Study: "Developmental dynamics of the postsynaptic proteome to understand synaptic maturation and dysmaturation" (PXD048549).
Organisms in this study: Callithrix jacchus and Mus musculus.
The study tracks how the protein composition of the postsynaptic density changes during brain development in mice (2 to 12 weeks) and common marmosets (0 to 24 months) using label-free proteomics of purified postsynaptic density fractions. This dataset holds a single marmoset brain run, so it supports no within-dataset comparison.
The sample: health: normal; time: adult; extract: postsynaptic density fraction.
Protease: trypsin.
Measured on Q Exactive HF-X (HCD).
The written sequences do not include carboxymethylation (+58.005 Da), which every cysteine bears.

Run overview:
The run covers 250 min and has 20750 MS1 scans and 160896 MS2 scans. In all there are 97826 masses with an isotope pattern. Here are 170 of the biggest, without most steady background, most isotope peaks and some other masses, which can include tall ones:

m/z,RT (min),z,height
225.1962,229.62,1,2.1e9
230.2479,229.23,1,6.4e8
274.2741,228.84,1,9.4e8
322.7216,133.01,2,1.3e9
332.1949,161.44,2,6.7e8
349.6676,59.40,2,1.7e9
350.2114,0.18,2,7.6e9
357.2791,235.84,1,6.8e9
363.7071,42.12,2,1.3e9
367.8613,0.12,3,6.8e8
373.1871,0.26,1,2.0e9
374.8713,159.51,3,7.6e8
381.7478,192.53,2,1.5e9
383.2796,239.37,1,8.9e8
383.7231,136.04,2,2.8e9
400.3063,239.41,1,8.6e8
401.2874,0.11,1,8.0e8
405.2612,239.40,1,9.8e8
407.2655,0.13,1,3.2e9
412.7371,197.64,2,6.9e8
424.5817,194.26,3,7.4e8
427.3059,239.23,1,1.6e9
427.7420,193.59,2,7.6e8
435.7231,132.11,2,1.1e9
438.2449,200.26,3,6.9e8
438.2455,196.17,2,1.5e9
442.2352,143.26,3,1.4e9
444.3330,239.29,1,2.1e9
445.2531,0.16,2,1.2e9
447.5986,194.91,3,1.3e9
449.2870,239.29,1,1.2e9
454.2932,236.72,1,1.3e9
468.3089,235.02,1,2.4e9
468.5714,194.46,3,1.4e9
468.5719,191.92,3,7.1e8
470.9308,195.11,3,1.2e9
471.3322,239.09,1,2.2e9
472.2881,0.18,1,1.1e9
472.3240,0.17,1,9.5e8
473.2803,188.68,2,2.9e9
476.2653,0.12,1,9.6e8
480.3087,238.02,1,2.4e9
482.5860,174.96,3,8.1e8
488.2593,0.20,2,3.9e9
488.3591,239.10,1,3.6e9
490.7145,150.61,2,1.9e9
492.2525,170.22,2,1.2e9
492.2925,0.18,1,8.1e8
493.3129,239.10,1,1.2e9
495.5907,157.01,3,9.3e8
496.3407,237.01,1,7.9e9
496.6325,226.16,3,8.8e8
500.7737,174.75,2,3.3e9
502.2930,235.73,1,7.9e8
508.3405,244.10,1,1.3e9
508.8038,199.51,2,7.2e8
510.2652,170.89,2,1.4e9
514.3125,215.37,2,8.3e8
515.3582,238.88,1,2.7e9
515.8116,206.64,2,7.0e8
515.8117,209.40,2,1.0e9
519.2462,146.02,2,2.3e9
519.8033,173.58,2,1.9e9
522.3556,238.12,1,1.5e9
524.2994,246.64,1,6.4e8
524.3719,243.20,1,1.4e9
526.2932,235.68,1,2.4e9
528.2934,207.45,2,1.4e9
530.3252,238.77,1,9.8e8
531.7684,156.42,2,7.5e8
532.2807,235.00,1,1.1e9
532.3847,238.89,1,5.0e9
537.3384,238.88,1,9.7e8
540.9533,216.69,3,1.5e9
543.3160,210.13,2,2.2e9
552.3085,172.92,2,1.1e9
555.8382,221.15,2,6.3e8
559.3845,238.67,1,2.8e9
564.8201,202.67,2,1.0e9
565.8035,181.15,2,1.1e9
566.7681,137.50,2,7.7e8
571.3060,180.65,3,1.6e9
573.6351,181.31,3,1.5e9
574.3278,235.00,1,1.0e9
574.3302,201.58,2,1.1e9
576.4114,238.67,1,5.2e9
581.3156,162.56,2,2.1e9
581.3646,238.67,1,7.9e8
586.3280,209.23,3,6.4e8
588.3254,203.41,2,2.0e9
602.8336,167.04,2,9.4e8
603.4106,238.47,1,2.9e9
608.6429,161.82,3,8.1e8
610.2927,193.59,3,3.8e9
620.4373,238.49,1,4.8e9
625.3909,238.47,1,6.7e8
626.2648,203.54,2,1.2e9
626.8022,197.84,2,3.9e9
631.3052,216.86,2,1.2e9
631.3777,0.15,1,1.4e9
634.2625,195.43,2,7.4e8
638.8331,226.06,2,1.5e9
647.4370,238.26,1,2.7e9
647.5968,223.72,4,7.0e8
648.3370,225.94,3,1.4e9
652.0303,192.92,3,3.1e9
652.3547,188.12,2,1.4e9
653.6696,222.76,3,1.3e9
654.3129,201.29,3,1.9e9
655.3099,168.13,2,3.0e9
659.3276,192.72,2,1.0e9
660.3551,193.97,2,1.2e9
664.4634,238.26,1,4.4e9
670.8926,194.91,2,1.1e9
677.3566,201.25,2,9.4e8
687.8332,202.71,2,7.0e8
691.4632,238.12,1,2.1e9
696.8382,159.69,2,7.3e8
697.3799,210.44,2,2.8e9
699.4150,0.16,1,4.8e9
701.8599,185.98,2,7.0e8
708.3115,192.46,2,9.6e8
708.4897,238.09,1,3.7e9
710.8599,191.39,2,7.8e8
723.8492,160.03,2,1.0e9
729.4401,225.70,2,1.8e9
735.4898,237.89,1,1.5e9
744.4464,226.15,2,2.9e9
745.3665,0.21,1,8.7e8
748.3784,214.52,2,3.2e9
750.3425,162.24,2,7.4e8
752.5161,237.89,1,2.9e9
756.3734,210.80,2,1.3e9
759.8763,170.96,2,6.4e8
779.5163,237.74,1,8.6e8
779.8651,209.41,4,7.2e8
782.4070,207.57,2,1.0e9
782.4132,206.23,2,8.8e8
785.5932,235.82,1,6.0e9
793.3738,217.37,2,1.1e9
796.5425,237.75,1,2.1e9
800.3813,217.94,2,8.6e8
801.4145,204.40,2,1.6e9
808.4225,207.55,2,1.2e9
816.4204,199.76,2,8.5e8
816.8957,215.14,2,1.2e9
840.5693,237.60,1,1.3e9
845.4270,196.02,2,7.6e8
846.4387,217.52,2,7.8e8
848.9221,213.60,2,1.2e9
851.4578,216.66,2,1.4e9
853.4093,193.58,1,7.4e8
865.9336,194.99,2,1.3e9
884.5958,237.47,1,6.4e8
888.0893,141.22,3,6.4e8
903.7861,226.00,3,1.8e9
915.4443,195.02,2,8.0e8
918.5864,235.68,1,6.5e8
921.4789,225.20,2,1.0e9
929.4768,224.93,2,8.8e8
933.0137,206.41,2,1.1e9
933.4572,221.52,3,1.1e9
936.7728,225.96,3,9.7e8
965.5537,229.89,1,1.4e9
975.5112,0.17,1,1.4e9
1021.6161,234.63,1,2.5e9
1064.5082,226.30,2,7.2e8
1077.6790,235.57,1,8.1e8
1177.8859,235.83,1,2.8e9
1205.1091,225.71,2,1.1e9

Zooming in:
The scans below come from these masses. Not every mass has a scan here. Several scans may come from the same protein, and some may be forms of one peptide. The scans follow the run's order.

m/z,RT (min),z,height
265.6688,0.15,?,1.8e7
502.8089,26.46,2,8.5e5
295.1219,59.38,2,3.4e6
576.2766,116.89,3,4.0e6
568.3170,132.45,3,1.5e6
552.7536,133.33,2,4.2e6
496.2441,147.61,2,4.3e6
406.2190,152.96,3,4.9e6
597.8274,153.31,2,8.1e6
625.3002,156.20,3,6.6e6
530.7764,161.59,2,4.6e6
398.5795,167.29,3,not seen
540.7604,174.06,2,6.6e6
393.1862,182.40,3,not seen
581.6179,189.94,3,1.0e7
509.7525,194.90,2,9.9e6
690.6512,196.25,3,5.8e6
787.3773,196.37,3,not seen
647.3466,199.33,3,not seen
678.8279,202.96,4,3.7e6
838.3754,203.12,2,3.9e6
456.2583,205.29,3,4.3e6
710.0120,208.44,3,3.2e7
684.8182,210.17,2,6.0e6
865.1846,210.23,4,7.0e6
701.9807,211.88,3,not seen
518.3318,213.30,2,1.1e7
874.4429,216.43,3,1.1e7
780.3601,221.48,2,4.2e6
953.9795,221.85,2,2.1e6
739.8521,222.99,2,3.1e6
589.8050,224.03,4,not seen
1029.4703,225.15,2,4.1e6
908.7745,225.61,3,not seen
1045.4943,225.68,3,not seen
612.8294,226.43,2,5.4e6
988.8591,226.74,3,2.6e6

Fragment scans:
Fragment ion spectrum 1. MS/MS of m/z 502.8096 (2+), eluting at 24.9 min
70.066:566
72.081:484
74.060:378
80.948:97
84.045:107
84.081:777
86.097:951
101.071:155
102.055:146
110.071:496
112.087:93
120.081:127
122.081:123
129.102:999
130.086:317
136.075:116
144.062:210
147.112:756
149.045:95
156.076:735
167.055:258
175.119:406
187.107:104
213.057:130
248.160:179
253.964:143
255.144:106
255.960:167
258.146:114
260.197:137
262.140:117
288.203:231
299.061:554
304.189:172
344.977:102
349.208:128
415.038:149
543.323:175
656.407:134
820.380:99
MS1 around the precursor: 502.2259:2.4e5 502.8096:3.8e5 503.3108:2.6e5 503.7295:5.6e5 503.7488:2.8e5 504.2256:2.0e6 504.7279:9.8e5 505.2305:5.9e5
Peak assignments:
m/z 147.112: y1
m/z 248.160: y2
m/z 349.208: y3
m/z 543.323: b5
m/z 656.407: b6
m/z 129.102: y1-H2O
m/z 130.086: y1-NH3
m/z 72.081: immonium V
m/z 74.060: immonium T
m/z 84.081: immonium K-NH3
m/z 86.097: immonium L/I
m/z 112.087: immonium R-NH3
First choice: RSSLVITTK (0.99)
From: Voltage-gated potassium channel subunit beta-2 (KCNAB2, F7IPX3) (or a close relative)

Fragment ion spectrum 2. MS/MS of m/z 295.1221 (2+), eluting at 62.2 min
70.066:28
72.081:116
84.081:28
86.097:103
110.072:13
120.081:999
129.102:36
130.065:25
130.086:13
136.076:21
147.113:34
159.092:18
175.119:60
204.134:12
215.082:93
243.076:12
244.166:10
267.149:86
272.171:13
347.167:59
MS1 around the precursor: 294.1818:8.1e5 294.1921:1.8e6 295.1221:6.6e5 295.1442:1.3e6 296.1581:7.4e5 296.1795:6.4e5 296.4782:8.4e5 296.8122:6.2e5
Peak assignments: nothing assigned
First choice: unassigned

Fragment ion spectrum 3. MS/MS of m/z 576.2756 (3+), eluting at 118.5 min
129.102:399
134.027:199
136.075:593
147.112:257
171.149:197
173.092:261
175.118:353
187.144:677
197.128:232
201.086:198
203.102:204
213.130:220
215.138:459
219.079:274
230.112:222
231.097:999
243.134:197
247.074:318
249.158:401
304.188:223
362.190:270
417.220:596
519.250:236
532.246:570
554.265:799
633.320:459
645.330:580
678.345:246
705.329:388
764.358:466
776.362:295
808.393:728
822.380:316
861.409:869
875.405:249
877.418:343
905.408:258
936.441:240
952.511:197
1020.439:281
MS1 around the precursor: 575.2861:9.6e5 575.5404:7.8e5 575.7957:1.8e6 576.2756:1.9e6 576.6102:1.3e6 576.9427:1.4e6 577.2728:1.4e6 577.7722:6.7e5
Peak assignments:
m/z 175.118: y1
m/z 633.320: y5
m/z 764.358: y6
m/z 861.409: y7
m/z 554.265: b5
First choice: ANRPDPNTPMEETVR (0.90)
From: Voltage-gated potassium channel subunit beta-2 (KCNAB2, F7IPX3)

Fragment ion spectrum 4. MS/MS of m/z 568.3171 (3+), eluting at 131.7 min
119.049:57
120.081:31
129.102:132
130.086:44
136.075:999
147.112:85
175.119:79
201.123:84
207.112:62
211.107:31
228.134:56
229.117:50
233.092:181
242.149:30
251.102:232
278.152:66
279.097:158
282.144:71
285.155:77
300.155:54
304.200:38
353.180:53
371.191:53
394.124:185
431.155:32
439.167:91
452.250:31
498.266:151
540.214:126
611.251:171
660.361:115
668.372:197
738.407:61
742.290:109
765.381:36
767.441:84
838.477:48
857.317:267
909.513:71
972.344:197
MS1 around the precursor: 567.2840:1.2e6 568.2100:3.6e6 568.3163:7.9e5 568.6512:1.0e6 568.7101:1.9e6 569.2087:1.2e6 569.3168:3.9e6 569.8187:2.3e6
Peak assignments:
m/z 175.119: y1
m/z 660.361: y12²⁺
m/z 738.407: y14²⁺
m/z 228.134: b2
m/z 285.155: b3
m/z 211.107: b2-NH3
First choice: VQGVPAAPNRPIAQER (0.90)
From: Kalirin (KALRN, A0A2R8MKJ4)
Further peaks fit a co-eluting peptide: YDDMATCMK (2+, m/z 568.21): y1 147.112, y2 278.152, b2 279.097, b3 394.124, y3 439.167, y4 540.214, y5 611.251, y6 742.290, y7 857.317, y8 972.344

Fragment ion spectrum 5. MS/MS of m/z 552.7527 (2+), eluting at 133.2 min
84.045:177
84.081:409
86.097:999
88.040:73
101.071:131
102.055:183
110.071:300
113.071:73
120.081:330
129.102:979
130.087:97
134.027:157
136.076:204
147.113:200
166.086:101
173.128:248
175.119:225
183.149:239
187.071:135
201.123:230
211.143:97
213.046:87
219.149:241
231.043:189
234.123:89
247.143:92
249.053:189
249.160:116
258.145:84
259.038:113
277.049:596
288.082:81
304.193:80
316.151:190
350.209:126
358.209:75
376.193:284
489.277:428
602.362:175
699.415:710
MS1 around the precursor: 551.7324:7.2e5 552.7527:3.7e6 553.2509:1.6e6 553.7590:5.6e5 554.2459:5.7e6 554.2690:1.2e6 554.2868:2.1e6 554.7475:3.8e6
Peak assignments:
m/z 175.119: y1
m/z 376.193: y3
m/z 489.277: y4
m/z 602.362: y5
m/z 699.415: y6
m/z 350.209: y6²⁺
m/z 277.049: b2
m/z 259.038: b2-H2O
m/z 134.027: a1
m/z 249.053: a2
m/z 173.128: LS-CO internal
m/z 183.149: PI-CO internal
m/z 201.123: LS internal
m/z 211.143: PI internal
m/z 84.045: immonium E-H2O
m/z 86.097: immonium L/I
m/z 88.040: immonium D
m/z 102.055: immonium E
First choice: CDEPILSNR (0.99)
From: Phosphatidylethanolamine-binding protein 1 (PEBP1, F7HLW5)

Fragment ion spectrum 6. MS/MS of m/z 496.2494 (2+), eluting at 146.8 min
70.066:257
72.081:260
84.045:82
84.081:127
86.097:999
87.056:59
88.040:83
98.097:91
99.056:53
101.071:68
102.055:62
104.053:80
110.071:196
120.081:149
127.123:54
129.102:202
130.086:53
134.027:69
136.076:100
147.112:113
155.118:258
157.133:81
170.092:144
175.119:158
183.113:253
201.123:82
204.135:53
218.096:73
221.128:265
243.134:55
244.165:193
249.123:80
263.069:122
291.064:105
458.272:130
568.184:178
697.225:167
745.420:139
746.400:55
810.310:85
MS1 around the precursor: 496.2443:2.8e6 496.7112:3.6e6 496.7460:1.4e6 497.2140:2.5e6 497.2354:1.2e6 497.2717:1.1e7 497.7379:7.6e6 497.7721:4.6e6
Peak assignments:
m/z 147.112: y1
m/z 204.135: y2
m/z 746.400: y7
m/z 129.102: y1-H2O
m/z 130.086: y1-NH3
m/z 87.056: a1
m/z 218.096: a2
m/z 84.081: immonium K-NH3
m/z 86.097: immonium L/I
m/z 88.040: immonium D
m/z 104.053: immonium M
First choice: NMSLNIDGK (0.90)
From: DIRAS family GTPase 1 (DIRAS1, F7E991)

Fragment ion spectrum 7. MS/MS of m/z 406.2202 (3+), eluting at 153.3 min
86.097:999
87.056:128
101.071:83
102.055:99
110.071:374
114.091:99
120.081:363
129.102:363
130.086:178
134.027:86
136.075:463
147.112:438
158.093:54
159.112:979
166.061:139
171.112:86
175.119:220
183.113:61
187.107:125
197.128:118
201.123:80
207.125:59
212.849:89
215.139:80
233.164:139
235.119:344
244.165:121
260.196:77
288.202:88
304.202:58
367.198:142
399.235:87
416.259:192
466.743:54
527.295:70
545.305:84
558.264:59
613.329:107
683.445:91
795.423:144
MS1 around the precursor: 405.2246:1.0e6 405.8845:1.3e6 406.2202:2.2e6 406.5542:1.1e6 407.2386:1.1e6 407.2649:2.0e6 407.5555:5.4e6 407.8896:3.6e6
Peak assignments:
m/z 175.119: y1
m/z 288.202: y2
m/z 416.259: y3
m/z 399.235: b3
m/z 527.295: b4
m/z 158.093: y1-NH3
m/z 86.097: immonium L/I
m/z 101.071: immonium Q
m/z 102.055: immonium E
First choice: RLEQCLQLR (0.99)
From: Kalirin (KALRN, A0A2R8MKJ4)

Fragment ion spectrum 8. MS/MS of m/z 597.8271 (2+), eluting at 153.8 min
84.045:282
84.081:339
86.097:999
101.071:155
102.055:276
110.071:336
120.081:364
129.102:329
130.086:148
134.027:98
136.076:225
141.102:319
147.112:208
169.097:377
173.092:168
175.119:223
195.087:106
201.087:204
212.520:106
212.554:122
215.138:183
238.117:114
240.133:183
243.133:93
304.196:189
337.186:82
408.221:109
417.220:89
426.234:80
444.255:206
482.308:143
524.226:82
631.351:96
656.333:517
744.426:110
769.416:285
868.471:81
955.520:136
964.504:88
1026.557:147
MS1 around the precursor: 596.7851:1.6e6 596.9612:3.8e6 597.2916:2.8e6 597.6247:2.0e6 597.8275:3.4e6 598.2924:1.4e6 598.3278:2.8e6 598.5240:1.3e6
Peak assignments:
m/z 175.119: y1
m/z 444.255: y4
m/z 656.333: y6
m/z 769.416: y7
m/z 955.520: y9
m/z 1026.557: y10
m/z 169.097: b2
m/z 240.133: b3
m/z 426.234: b5
m/z 408.221: b5-H2O
m/z 141.102: a2
m/z 173.092: AT internal
m/z 86.097: immonium L/I
First choice: APASVLPDATPR (0.99)
From: cAMP-dependent protein kinase type II-alpha regulatory subunit (PRKAR2A, F7IC18)

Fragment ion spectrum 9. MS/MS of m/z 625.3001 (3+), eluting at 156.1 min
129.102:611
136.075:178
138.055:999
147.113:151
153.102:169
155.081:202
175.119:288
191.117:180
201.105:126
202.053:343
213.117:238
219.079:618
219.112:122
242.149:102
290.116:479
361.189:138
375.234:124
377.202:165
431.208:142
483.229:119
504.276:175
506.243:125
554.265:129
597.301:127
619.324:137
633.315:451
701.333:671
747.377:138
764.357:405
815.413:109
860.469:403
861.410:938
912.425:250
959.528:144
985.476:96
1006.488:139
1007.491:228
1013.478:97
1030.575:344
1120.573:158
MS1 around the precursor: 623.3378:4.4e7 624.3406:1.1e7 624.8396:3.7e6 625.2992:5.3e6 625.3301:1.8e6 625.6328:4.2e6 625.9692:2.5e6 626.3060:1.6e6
Relative to scan 3, the neutral mass is about 147.07 Da heavier. Recurring here: scan 3's y1, y5, y6 and y7. Shifted by that mass: that scan's b5 to 701.333 (b6 here).
Peak assignments:
m/z 175.119: y1
m/z 375.234: y3
m/z 504.276: y4
m/z 633.315: y5
m/z 764.357: y6
m/z 861.410: y7
m/z 431.208: y7²⁺
m/z 219.112: b2
m/z 701.333: b6
m/z 912.425: b8
m/z 1013.478: b9
m/z 201.105: b2-H2O
m/z 191.117: a2
m/z 985.476: a9
m/z 483.229: NRPD internal
First choice: FANRPDPNTPMEETVR (0.99)
From: Voltage-gated potassium channel subunit beta-2 (KCNAB2, F7IPX3)

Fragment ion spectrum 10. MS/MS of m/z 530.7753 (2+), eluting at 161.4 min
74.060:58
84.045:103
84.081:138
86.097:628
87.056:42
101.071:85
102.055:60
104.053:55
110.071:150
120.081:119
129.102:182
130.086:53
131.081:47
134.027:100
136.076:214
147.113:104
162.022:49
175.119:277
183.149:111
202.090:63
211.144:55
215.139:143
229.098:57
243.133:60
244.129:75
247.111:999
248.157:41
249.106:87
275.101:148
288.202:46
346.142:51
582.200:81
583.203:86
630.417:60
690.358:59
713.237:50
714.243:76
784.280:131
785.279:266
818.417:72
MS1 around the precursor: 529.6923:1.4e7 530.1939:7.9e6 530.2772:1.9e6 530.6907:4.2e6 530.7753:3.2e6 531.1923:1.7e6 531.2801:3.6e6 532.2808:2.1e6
Relative to scan 7, the neutral mass is about 156.10 Da lighter. Shared peaks include that scan's y1 and y2. Shifted by that mass: scan 7's b3 to 243.133 (b2 here).
Peak assignments:
m/z 175.119: y1
m/z 288.202: y2
m/z 690.358: y5
m/z 818.417: y6
m/z 243.133: b2
m/z 215.139: a2
m/z 84.045: immonium E-H2O
m/z 86.097: immonium L/I
m/z 101.071: immonium Q
m/z 102.055: immonium E
First choice: LEQCLQLR (0.95)
From: Kalirin (KALRN, A0A2R8MKJ4) (or a close relative)
Further peaks fit a co-eluting peptide: CIAMCMDR (2+, m/z 529.69): b3 346.142, y4 582.200, y5 713.237, y6 784.280

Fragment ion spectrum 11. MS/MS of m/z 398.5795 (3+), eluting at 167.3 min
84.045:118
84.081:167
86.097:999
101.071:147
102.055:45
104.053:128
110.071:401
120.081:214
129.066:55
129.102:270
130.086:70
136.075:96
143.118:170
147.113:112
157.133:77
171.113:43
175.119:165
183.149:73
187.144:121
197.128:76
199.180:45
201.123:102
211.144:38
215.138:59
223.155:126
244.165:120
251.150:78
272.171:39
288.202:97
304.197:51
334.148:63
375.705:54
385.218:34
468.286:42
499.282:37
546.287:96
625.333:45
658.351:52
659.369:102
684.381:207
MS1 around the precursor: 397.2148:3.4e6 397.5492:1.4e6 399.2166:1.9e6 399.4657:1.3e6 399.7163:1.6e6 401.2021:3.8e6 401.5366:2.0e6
Peak assignments:
m/z 147.113: y1
m/z 244.165: y2
m/z 129.066: b2
m/z 499.282: b5
m/z 129.102: y1-H2O
m/z 130.086: y1-NH3
m/z 468.286: y4-NH3
m/z 101.071: a2
m/z 84.045: immonium E-H2O
m/z 84.081: immonium K-NH3
m/z 86.097: immonium L/I
m/z 102.055: immonium E
First choice: GALKEPIQLPK (0.45) / GALKEPLQLPK (0.45)
Leucine and isoleucine cannot be told apart here.
From: Kalirin (KALRN, A0A2R8MKJ4)

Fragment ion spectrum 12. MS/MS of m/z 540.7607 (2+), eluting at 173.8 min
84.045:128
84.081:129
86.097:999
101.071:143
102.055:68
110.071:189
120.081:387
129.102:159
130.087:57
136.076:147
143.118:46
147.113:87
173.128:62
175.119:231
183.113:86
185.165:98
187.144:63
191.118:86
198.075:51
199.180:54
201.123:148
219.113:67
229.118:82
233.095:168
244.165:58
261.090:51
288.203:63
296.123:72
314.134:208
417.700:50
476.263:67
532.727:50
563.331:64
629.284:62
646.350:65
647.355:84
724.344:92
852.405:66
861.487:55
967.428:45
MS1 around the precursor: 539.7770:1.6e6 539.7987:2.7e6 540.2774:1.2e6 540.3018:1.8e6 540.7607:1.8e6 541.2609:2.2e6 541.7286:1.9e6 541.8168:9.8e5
Peak assignments:
m/z 175.119: y1
m/z 288.203: y2
m/z 563.331: y4
m/z 724.344: y5
m/z 852.405: y6
m/z 967.428: y7
m/z 229.118: b2
m/z 201.123: a2
m/z 84.045: immonium Q-NH3
m/z 86.097: immonium L/I
m/z 101.071: immonium Q
m/z 120.081: immonium F
First choice: LDQCFQLR (0.99)
From: Kalirin (KALRN, A0A2R8MKJ4) (or a close relative)

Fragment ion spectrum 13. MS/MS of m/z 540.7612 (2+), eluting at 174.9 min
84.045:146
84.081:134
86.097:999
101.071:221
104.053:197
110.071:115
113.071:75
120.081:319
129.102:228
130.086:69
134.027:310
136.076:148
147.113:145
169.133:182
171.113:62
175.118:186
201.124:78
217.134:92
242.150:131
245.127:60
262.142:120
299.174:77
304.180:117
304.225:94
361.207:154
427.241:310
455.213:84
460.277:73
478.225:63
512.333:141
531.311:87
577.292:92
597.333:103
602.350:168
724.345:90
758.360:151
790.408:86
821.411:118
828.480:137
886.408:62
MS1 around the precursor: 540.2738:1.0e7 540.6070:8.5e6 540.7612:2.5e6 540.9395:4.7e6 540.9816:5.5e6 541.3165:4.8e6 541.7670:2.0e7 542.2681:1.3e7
Peak assignments:
m/z 175.118: y1
m/z 724.345: y5
m/z 201.124: a2
m/z 84.045: immonium Q-NH3
m/z 86.097: immonium L/I
m/z 101.071: immonium Q
m/z 120.081: immonium F
First choice: LDQCFQLR (0.40) / TMGCIRVDK (0.10)
The evidence is split between these peptides.
From: Kalirin (KALRN, A0A2R8MKJ4) (or a close relative), if the peptide is right

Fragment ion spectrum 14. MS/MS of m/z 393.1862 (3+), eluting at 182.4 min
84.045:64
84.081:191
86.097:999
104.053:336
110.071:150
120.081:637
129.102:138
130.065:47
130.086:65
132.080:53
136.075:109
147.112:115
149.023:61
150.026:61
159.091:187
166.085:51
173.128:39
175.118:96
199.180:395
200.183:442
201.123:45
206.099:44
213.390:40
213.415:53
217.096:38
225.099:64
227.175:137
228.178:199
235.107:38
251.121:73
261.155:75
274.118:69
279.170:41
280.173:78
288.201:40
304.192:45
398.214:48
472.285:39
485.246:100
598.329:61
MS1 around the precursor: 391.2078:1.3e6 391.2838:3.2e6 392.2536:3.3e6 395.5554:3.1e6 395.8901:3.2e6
Peak assignments:
m/z 147.112: y1
m/z 261.155: y2
m/z 398.214: y3
m/z 485.246: y4
m/z 598.329: y5
m/z 129.102: y1-H2O
m/z 130.086: y1-NH3
m/z 251.121: a2
m/z 173.128: IS-CO internal
m/z 201.123: IS internal
m/z 225.099: SH internal
m/z 84.081: immonium K-NH3
m/z 86.097: immonium L/I
m/z 104.053: immonium M
m/z 110.071: immonium H
m/z 120.081: immonium F
m/z 159.091: immonium W
First choice: MFDWISHNK (0.99)
From: Kalirin (KALRN, A0A2R8MKJ4)

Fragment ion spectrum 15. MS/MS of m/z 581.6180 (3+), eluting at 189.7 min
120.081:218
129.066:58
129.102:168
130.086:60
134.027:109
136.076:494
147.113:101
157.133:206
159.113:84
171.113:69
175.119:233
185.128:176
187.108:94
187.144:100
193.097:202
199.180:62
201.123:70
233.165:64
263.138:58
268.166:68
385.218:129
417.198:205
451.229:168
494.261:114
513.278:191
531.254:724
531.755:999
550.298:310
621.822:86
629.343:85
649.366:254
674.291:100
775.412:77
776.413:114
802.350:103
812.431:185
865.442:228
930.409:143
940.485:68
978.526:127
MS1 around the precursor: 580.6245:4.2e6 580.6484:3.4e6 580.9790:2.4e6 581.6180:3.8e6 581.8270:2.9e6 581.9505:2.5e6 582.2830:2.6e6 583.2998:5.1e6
Peak assignments:
m/z 175.119: y1
m/z 451.229: y3
m/z 550.298: y4
m/z 649.366: y5
m/z 812.431: y6
m/z 940.485: y7
m/z 385.218: b3
m/z 513.278: b4
m/z 674.291: b5
m/z 802.350: b6
m/z 930.409: b7
m/z 120.081: immonium F
m/z 136.076: immonium Y
First choice: RLDQCQQYVVFER as its M+1 isotope (0.99)
From: Kalirin (KALRN, A0A2R8MKJ4) (or a close relative)

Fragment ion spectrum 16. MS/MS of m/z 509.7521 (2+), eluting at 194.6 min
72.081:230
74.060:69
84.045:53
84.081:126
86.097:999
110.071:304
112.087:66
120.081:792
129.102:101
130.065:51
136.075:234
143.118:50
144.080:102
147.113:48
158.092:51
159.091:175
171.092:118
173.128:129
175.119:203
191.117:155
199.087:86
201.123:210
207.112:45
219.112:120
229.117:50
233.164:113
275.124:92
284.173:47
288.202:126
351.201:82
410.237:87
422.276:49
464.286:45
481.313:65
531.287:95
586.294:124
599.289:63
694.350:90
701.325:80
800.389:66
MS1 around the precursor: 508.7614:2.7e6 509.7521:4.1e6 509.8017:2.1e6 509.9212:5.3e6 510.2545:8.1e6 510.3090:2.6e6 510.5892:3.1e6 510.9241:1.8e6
Peak assignments:
m/z 175.119: y1
m/z 586.294: y4
m/z 701.325: y5
m/z 800.389: y6
m/z 219.112: b2
m/z 158.092: y1-NH3
m/z 191.117: a2
m/z 72.081: immonium V
m/z 74.060: immonium T
m/z 112.087: immonium R-NH3
m/z 120.081: immonium F
m/z 136.075: immonium Y
First choice: FAVDYFTR (0.99)
From: cAMP-dependent protein kinase type II-alpha regulatory subunit (PRKAR2A, F7IC18)

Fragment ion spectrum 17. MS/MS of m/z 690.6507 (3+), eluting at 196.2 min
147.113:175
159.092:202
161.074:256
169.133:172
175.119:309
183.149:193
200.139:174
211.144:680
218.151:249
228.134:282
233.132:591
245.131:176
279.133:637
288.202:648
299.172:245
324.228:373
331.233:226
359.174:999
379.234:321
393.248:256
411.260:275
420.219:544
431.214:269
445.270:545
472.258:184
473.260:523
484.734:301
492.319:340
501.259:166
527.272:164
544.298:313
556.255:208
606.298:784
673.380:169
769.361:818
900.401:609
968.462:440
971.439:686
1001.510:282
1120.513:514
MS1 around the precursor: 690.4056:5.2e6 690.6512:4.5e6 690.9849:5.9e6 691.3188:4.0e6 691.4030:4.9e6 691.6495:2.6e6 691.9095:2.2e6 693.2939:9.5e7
Peak assignments:
m/z 175.119: y1
m/z 420.219: y4
m/z 606.298: y5
m/z 769.361: y6
m/z 900.401: y7
m/z 971.439: y8
m/z 556.255: b5
m/z 968.462: b9
m/z 484.734: b9²⁺
m/z 159.092: immonium W
First choice: AM(ox)THVINQGMAMYWGTSR (0.90)
From: Voltage-gated potassium channel subunit beta-2 (KCNAB2, F7IPX3) (or a close relative)

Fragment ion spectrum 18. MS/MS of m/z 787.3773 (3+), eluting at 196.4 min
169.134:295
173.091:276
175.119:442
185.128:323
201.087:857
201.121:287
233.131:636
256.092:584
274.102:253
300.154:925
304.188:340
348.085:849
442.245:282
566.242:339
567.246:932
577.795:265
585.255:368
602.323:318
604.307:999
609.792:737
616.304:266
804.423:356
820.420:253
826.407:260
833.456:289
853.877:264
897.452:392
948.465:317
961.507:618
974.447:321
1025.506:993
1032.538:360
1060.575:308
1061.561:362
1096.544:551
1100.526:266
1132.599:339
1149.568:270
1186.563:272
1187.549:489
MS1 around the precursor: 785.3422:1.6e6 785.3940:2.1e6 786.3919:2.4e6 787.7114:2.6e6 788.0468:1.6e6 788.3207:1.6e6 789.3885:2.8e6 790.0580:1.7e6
Peak assignments:
m/z 853.877: y15²⁺
m/z 974.447: y17²⁺
m/z 201.087: b2
m/z 300.154: b3
m/z 173.091: a2
First choice: AEVLLQAGHYDADAIRECAEK (0.60)
From: Kalirin (KALRN, A0A2R8MKJ4), if the peptide is right

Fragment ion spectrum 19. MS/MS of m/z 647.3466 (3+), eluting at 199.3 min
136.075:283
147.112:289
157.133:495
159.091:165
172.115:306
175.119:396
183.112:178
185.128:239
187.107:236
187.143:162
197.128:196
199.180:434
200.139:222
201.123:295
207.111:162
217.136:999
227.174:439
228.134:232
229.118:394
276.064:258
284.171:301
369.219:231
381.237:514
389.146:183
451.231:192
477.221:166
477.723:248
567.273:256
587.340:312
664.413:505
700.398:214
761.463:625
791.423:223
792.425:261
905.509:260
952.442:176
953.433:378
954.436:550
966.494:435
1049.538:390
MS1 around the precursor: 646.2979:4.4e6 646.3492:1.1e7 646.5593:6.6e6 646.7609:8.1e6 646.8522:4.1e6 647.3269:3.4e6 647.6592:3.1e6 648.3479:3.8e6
Peak assignments: nothing assigned
First choice: unassigned

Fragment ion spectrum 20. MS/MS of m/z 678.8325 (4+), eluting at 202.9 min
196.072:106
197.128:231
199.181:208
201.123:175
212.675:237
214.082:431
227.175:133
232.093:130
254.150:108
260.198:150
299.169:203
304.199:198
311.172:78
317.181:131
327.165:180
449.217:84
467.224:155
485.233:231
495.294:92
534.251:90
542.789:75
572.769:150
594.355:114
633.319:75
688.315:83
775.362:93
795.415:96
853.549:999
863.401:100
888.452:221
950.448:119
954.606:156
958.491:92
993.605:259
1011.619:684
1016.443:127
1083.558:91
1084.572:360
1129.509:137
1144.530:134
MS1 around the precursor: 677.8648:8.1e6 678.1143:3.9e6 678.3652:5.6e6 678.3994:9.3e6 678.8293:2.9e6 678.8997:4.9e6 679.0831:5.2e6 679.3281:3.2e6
Peak assignments:
m/z 534.251: y5
m/z 633.319: y6
m/z 863.401: y8
m/z 327.165: b5²⁺
First choice: IHHHQTLYEQVTQAYTEVSQDGK (0.60)
From: Kalirin (KALRN, A0A2R8MKJ4), if the peptide is right

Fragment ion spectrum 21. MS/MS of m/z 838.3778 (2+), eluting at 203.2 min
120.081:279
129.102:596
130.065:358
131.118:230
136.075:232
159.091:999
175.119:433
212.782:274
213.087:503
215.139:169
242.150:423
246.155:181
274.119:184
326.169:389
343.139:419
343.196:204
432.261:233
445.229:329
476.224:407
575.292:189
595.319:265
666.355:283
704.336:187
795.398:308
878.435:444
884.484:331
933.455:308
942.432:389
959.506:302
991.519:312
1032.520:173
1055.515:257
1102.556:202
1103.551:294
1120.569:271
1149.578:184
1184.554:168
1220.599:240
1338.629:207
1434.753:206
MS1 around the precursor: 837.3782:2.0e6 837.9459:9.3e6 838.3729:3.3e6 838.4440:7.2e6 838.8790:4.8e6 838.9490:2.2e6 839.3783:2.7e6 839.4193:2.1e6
Peak assignments:
m/z 175.119: y1
m/z 246.155: y2
m/z 595.319: y5
m/z 666.355: y6
m/z 795.398: y7
m/z 942.432: y8
m/z 1055.515: y9
m/z 1184.554: y10
m/z 274.119: b2
m/z 878.435: y8-CH4SO
m/z 991.519: y9-CH4SO
m/z 1338.629: y12-CH4SO
m/z 343.139: b3-H2O
m/z 136.075: immonium Y
m/z 159.091: immonium W
First choice: WSSMEIM(ox)EAYSVAR (0.99)
From: Voltage-gated potassium channel subunit beta-2 (KCNAB2, F7IPX3)

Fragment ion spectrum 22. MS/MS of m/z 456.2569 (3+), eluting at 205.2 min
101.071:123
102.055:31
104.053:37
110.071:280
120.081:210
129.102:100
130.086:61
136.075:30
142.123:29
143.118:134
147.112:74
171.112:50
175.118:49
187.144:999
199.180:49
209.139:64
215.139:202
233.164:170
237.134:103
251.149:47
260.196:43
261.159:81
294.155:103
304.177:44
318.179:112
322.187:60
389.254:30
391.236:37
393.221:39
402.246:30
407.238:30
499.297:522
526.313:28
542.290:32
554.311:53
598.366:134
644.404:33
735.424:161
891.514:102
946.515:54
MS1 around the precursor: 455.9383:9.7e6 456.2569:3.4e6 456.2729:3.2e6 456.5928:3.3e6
Peak assignments:
m/z 147.112: y1
m/z 260.196: y2
m/z 391.236: y3
m/z 946.515: y7
m/z 542.290: y8²⁺
m/z 171.112: b2
m/z 129.102: y1-H2O
m/z 130.086: y1-NH3
m/z 143.118: a2
m/z 101.071: immonium Q
m/z 104.053: immonium M
m/z 110.071: immonium H
First choice: VALHWQQLMLK (0.90)
From: Kalirin (KALRN, A0A2R8MKJ4)

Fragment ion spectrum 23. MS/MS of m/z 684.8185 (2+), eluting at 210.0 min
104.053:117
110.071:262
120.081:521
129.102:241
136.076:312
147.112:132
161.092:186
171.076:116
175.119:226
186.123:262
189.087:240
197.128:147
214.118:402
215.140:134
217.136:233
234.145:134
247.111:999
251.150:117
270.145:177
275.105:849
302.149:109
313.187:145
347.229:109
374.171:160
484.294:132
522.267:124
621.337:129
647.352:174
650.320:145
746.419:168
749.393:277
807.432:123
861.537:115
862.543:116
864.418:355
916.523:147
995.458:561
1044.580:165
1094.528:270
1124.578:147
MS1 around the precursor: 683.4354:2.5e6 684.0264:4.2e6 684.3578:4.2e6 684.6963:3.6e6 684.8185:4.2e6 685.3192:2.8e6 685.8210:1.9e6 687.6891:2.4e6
Peak assignments:
m/z 175.119: y1
m/z 522.267: y4
m/z 650.320: y5
m/z 749.393: y6
m/z 864.418: y7
m/z 995.458: y8
m/z 1094.528: y9
m/z 275.105: b2
m/z 374.171: b3
m/z 247.111: a2
m/z 104.053: immonium M
m/z 120.081: immonium F
First choice: CLVMDVQAFER (0.99)
From: cAMP-dependent protein kinase type II-alpha regulatory subunit (PRKAR2A, F7IC18)

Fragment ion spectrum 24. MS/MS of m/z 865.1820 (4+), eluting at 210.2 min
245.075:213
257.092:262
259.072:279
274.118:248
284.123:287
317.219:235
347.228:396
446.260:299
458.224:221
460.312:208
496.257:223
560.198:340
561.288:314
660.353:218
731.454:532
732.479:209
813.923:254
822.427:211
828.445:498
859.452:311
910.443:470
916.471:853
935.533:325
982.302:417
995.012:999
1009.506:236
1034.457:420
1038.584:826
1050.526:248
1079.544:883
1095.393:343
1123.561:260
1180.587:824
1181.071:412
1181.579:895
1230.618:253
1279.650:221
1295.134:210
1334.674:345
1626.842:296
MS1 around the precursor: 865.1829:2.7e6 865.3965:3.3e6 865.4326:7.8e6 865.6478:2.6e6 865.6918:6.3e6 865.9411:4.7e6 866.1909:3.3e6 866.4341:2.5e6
Peak assignments:
m/z 317.219: y3
m/z 446.260: y4
m/z 561.288: y5
m/z 660.353: y6
m/z 859.452: y9
m/z 916.471: y10
m/z 1079.544: y11
m/z 1180.587: y12
m/z 1279.650: y13
m/z 1626.842: y16
m/z 813.923: y16²⁺
m/z 995.012: y19²⁺
m/z 1123.561: y21²⁺
m/z 1181.071: y22²⁺
m/z 1230.618: y23²⁺
m/z 1295.134: y24²⁺
m/z 274.118: b2
m/z 1050.526: y20-NH3²⁺
m/z 1181.579: b21-NH3²⁺
m/z 245.075: DE internal
m/z 458.224: SLQE internal
First choice: WSGPLSLQEVDEQPQHPLHVTYGGAAVDELGK (0.99)
From: Phosphatidylethanolamine-binding protein 1 (PEBP1, F7HLW5)

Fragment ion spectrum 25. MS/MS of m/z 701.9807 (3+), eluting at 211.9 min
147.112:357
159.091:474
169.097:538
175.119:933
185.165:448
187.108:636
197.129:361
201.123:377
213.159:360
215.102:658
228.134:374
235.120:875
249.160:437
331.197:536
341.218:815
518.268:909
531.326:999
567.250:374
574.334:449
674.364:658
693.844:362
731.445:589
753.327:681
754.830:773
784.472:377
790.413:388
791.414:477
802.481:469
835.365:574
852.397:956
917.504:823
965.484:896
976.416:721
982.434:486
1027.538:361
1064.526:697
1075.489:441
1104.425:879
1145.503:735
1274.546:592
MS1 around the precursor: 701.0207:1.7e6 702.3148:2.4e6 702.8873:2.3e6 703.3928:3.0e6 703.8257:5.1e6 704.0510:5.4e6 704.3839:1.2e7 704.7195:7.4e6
Peak assignments:
m/z 175.119: y1
m/z 518.268: y5
m/z 674.364: y7
m/z 835.365: y8
m/z 982.434: y9
m/z 1145.503: y10
m/z 1274.546: y11
m/z 754.830: y13²⁺
m/z 215.102: b2
m/z 187.108: a2
First choice: VDFSFPHEYFCGVSNAAR (0.99)
From: Kalirin (KALRN, A0A2R8MKJ4)
Further peaks fit a co-eluting peptide: VLQVIVWGDYGR (2+, m/z 702.89): b2 213.159, b3 341.218, y5 567.250, y6 753.327, y7 852.397, y8 965.484

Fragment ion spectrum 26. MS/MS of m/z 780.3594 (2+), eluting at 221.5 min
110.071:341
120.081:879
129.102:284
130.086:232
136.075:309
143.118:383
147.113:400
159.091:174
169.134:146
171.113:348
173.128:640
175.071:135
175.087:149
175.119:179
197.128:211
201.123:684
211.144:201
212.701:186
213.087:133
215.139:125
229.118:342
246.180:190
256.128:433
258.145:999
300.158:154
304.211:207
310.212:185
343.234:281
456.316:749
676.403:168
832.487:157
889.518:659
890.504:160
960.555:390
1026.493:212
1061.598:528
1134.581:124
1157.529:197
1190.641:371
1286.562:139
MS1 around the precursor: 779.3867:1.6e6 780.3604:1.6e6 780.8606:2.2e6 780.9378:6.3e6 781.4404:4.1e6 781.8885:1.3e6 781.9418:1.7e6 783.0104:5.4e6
Peak assignments:
m/z 147.113: y1
m/z 246.180: y2
m/z 456.316: y4
m/z 1026.493: y8
m/z 1157.529: y9
m/z 175.071: b2
m/z 129.102: y1-H2O
m/z 130.086: y1-NH3
m/z 256.128: b3-H2O
m/z 310.212: PLV internal
m/z 120.081: immonium F
First choice: SSVEMDCFFPLVK (0.99)
From: Kalirin (KALRN, A0A2R8MKJ4)

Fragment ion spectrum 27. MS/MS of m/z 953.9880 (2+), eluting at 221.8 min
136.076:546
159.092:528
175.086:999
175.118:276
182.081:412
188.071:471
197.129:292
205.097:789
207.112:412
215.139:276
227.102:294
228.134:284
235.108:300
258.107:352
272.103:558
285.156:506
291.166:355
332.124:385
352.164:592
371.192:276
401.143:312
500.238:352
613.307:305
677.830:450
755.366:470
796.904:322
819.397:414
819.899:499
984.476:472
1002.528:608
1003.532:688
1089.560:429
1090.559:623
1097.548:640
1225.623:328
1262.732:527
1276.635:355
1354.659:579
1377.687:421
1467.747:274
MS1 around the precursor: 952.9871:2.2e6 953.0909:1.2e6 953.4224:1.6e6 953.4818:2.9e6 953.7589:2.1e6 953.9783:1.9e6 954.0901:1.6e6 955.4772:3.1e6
Peak assignments:
m/z 291.166: y3
m/z 1002.528: y10
m/z 1089.560: y11
m/z 159.092: immonium W
m/z 1003.532: y10 isotope
m/z 1090.559: y11 isotope
First choice: IGVGAMTWSPLACGIVSGK as its M+2 isotope (0.60)
From: Voltage-gated potassium channel subunit beta-2 (KCNAB2, F7IPX3), if the peptide is right

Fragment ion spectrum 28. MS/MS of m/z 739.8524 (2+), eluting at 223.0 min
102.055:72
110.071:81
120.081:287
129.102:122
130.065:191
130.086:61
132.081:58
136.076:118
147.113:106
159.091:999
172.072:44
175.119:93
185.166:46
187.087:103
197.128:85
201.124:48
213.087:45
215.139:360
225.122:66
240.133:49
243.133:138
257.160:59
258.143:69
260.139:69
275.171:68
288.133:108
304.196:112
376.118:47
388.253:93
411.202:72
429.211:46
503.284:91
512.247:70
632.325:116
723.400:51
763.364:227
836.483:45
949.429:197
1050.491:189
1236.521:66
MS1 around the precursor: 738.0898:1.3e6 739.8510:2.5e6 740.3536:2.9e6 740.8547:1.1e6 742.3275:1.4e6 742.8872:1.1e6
Peak assignments:
m/z 147.113: y1
m/z 275.171: y2
m/z 388.253: y3
m/z 503.284: y4
m/z 632.325: y5
m/z 763.364: y6
m/z 1050.491: y8
m/z 243.133: b2
m/z 429.211: b3
m/z 129.102: y1-H2O
m/z 130.086: y1-NH3
m/z 257.160: y2-H2O
m/z 258.143: y2-NH3
m/z 225.122: b2-H2O
m/z 411.202: b3-H2O
m/z 512.247: b4-H2O
m/z 102.055: a1
m/z 215.139: a2
m/z 260.139: WT-CO internal
m/z 288.133: WT internal
m/z 376.118: MED internal
m/z 159.091: immonium W
First choice: ELWTWMEDLQK (0.99)
From: Kalirin (KALRN, A0A2R8MKJ4)

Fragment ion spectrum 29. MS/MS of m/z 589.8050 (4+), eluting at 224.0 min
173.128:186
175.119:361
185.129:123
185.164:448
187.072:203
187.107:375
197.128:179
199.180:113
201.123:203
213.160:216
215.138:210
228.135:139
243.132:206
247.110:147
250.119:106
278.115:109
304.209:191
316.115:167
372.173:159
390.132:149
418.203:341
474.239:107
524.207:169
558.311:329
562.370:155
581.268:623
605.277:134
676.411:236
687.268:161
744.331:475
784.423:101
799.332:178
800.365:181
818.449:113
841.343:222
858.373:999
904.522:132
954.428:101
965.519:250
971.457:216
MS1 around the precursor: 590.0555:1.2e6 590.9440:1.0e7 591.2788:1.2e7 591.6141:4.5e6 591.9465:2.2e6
Peak assignments:
m/z 784.423: y7
m/z 524.207: b4
m/z 799.332: b6
First choice: EHEQFQLAIESLFHATSLQK (0.60)
From: Kalirin (KALRN, A0A2R8MKJ4), if the peptide is right

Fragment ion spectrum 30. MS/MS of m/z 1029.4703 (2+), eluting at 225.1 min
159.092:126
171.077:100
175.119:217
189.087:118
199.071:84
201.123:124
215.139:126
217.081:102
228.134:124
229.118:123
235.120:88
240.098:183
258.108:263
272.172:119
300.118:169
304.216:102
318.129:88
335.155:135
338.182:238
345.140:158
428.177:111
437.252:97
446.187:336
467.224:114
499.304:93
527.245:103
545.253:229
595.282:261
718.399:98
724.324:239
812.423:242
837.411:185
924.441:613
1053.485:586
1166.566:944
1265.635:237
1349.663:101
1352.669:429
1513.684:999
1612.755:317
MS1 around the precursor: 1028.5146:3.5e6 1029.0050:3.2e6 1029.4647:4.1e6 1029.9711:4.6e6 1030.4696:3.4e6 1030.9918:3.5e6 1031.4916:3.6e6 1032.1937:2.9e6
Peak assignments:
m/z 175.119: y1
m/z 338.182: y2
m/z 467.224: y3
m/z 595.282: y4
m/z 724.324: y5
m/z 837.411: y6
m/z 924.441: y7
m/z 1053.485: y8
m/z 527.245: y8²⁺
m/z 1166.566: y9
m/z 1265.635: y10
m/z 1352.669: y11
m/z 1513.684: y12
m/z 1612.755: y13
m/z 189.087: b2
m/z 318.129: b3
m/z 446.187: b4
m/z 545.253: b5
m/z 171.077: b2-H2O
m/z 300.118: b3-H2O
m/z 428.177: b4-H2O
m/z 199.071: SE-H2O internal
m/z 201.123: SL internal
m/z 217.081: SE internal
m/z 228.134: QV internal
m/z 240.098: EQ-H2O internal
m/z 258.108: EQ internal
m/z 345.140: SEQ internal
First choice: TSEQVCSVLESLEQEYR (0.99)
From: Kalirin (KALRN, A0A2R8MKJ4)

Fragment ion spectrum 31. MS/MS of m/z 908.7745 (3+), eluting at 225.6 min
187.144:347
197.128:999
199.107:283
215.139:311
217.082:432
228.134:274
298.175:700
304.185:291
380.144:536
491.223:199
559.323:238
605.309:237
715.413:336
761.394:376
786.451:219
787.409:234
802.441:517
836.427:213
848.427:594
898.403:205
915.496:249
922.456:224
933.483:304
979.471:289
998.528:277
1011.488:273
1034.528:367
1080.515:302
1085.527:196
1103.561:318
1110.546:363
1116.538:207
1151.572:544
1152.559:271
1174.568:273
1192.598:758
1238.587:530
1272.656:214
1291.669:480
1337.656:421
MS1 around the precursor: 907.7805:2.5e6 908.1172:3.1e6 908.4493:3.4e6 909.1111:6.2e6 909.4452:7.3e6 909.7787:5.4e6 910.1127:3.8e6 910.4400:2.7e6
Peak assignments:
m/z 787.409: y6
m/z 915.496: y7
m/z 1272.656: y10
m/z 217.082: b2
m/z 380.144: b3
First choice: SEYIVAEYDAYFEEVKQEINQR as its M+1 isotope (0.60)
From: Kalirin (KALRN, A0A2R8MKJ4), if the peptide is right

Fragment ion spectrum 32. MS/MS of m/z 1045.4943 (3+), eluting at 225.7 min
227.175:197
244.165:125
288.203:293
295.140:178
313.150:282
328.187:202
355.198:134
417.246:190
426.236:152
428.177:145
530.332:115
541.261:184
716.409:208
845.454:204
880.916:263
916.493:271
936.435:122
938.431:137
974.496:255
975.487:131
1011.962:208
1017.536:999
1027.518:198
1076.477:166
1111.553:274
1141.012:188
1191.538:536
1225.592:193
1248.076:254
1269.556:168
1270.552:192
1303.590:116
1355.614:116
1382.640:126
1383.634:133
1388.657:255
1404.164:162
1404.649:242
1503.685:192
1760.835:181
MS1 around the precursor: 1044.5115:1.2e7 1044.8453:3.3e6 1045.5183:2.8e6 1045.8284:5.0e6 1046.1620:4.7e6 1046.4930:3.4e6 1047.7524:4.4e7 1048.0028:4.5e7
Peak assignments:
m/z 288.203: y2
m/z 417.246: y3
m/z 530.332: y4
m/z 716.409: y5
m/z 845.454: y6
m/z 974.496: y7
m/z 1111.553: y8
m/z 1225.592: y9
m/z 1388.657: y10
m/z 1503.685: y11
m/z 1760.835: y14
m/z 880.916: y14²⁺
m/z 938.431: y15²⁺
m/z 1011.962: y16²⁺
m/z 1076.477: y17²⁺
m/z 1141.012: y18²⁺
m/z 1191.538: y19²⁺
m/z 1248.076: y20²⁺
m/z 1355.614: y22²⁺
m/z 1404.164: y23²⁺
m/z 936.435: y23³⁺
m/z 328.187: b3
m/z 1303.590: y21-NH3²⁺
m/z 295.140: PSQ-H2O internal
m/z 313.150: PSQ internal
m/z 426.236: PSQL internal
m/z 428.177: DPSQ internal
First choice: LVDPSQLTEEFDGSLDYNHEEWIELR (0.99)
From: Kalirin (KALRN, A0A2R8MKJ4)

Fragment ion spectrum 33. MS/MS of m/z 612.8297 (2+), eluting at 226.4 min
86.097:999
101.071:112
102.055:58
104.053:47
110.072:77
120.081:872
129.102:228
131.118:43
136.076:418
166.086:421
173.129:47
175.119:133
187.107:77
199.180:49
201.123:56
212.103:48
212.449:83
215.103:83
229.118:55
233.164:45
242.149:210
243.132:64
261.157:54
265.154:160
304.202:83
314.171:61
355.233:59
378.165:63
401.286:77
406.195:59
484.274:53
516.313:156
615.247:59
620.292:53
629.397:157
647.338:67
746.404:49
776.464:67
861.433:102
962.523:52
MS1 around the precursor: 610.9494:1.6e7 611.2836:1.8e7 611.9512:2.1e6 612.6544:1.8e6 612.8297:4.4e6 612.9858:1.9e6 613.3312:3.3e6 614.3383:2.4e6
Peak assignments:
m/z 166.086: y1
m/z 265.154: y2
m/z 242.149: b2
m/z 355.233: b3
m/z 484.274: b4
m/z 647.338: b5
m/z 746.404: b6
m/z 861.433: b7
m/z 187.107: VD-CO internal
m/z 215.103: VD internal
m/z 243.132: LE internal
m/z 314.171: VDV internal
m/z 378.165: YVD internal
m/z 406.195: LEY internal
m/z 86.097: immonium L/I
m/z 101.071: immonium Q
m/z 102.055: immonium E
m/z 120.081: immonium F
m/z 136.076: immonium Y
First choice: LQLEYVDVVF (0.99)
From: Voltage-gated potassium channel subunit beta-2 (KCNAB2, F7IPX3) (or a close relative)

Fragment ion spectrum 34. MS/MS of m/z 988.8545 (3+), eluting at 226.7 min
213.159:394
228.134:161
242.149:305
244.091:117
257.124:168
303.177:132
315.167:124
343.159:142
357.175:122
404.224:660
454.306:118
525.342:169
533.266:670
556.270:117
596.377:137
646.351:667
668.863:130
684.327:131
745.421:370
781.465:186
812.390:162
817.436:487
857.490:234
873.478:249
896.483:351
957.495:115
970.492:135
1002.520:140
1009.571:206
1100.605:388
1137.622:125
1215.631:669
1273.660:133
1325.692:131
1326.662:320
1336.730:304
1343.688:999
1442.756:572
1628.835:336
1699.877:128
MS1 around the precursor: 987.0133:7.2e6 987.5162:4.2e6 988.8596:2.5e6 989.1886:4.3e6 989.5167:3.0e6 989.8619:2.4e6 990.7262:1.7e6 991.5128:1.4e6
Peak assignments:
m/z 303.177: y2
m/z 404.224: y3
m/z 533.266: y4
m/z 646.351: y5
m/z 745.421: y6
m/z 873.478: y7
m/z 1100.605: y9
m/z 1215.631: y10
m/z 1343.688: y11
m/z 1442.756: y12
m/z 1628.835: y13
m/z 1699.877: y14
m/z 213.159: b2
m/z 454.306: b4
m/z 525.342: b5
m/z 596.377: b6
m/z 781.465: b8
m/z 896.483: b9
m/z 1009.571: b10
m/z 1137.622: b11
m/z 1336.730: b13
m/z 315.167: y5-NH3²⁺
m/z 970.492: y8-NH3
m/z 1325.692: y11-H2O
m/z 1326.662: y11-NH3
m/z 228.134: VQ internal
m/z 242.149: LQ internal
m/z 244.091: QD internal
m/z 257.124: QQ internal
m/z 343.159: VQD internal
m/z 357.175: DIQ internal
First choice: VILQAANADIQQAWVQDINQVLETQR (0.99)
From: Kalirin (KALRN, A0A2R8MKJ4)

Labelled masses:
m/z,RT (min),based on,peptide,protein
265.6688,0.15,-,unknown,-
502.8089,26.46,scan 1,RSSLVITTK,KCNAB2 (or a close relative)
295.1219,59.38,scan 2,unknown,-
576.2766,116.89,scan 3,ANRPDPNTPMEETVR,KCNAB2
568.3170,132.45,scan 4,VQGVPAAPNRPIAQER,KALRN
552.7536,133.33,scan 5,CDEPILSNR,PEBP1
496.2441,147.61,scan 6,NMSLNIDGK,DIRAS1
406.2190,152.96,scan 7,RLEQCLQLR,KALRN
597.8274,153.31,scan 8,APASVLPDATPR,PRKAR2A
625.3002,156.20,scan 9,FANRPDPNTPMEETVR,KCNAB2
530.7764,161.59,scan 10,LEQCLQLR,KALRN (or a close relative)
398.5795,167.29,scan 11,GALKEPIQLPK (I or L uncertain),KALRN
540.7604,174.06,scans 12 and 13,LDQCFQLR,KALRN (or a close relative)
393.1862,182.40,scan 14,MFDWISHNK,KALRN
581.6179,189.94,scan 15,RLDQCQQYVVFER as its M+1 isotope,KALRN (or a close relative)
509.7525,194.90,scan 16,FAVDYFTR,PRKAR2A
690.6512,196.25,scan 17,AM(ox)THVINQGMAMYWGTSR,KCNAB2 (or a close relative)
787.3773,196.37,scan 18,AEVLLQAGHYDADAIRECAEK (uncertain),"KALRN, if the peptide is right"
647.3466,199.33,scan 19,unknown,-
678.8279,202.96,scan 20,IHHHQTLYEQVTQAYTEVSQDGK (uncertain),"KALRN, if the peptide is right"
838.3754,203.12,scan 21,WSSMEIM(ox)EAYSVAR,KCNAB2
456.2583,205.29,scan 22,VALHWQQLMLK,KALRN
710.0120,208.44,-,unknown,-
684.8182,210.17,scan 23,CLVMDVQAFER,PRKAR2A
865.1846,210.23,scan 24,WSGPLSLQEVDEQPQHPLHVTYGGAAVDELGK,PEBP1
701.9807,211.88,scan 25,VDFSFPHEYFCGVSNAAR,KALRN
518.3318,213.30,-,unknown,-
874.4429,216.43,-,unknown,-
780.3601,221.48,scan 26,SSVEMDCFFPLVK,KALRN
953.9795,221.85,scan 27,IGVGAMTWSPLACGIVSGK as its M+2 isotope (uncertain),"KCNAB2, if the peptide is right"
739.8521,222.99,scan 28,ELWTWMEDLQK,KALRN
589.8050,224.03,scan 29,EHEQFQLAIESLFHATSLQK (uncertain),"KALRN, if the peptide is right"
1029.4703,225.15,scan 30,TSEQVCSVLESLEQEYR,KALRN
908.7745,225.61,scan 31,SEYIVAEYDAYFEEVKQEINQR as its M+1 isotope (uncertain),"KALRN, if the peptide is right"
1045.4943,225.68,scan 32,LVDPSQLTEEFDGSLDYNHEEWIELR,KALRN
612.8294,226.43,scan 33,LQLEYVDVVF,KCNAB2 (or a close relative)
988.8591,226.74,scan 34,VILQAANADIQQAWVQDINQVLETQR,KALRN

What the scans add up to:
- Scans 1, 3, 9, 17, 21 and 33: 6 peptides of Voltage-gated potassium channel subunit beta-2 (KCNAB2, F7IPX3). These scans cover residues 141-149 and 178-234 of its 398 residues. 3 of the peptides could also come from a close relative. Scan 27 may belong here too.
- Scans 4, 7, 10, 11, 12, 14, 15, 22, 25, 26, 28, 30, 32 and 34: 14 peptides of Kalirin (KALRN, A0A2R8MKJ4). These scans cover residues 162-187, 306-313, 322-330, 652-662, 885-893, 984-994, 1011-1027, 1125-1137, 1588-1598, 1713-1725, 2204-2229, 2565-2580 and 2895-2912 of its 2986 residues. 3 of the peptides could also come from a close relative. Scans 13, 18, 20, 29 and 31 may belong here too.
- Scans 5 and 24: 2 peptides of Phosphatidylethanolamine-binding protein 1 (PEBP1, F7HLW5). These scans cover residues 8-39 and 133-141 of its 187 residues.
- Scans 8, 16 and 23: 3 peptides of cAMP-dependent protein kinase type II-alpha regulatory subunit (PRKAR2A, F7IC18). These scans cover residues 32-39, 45-56 and 359-369 of its 404 residues.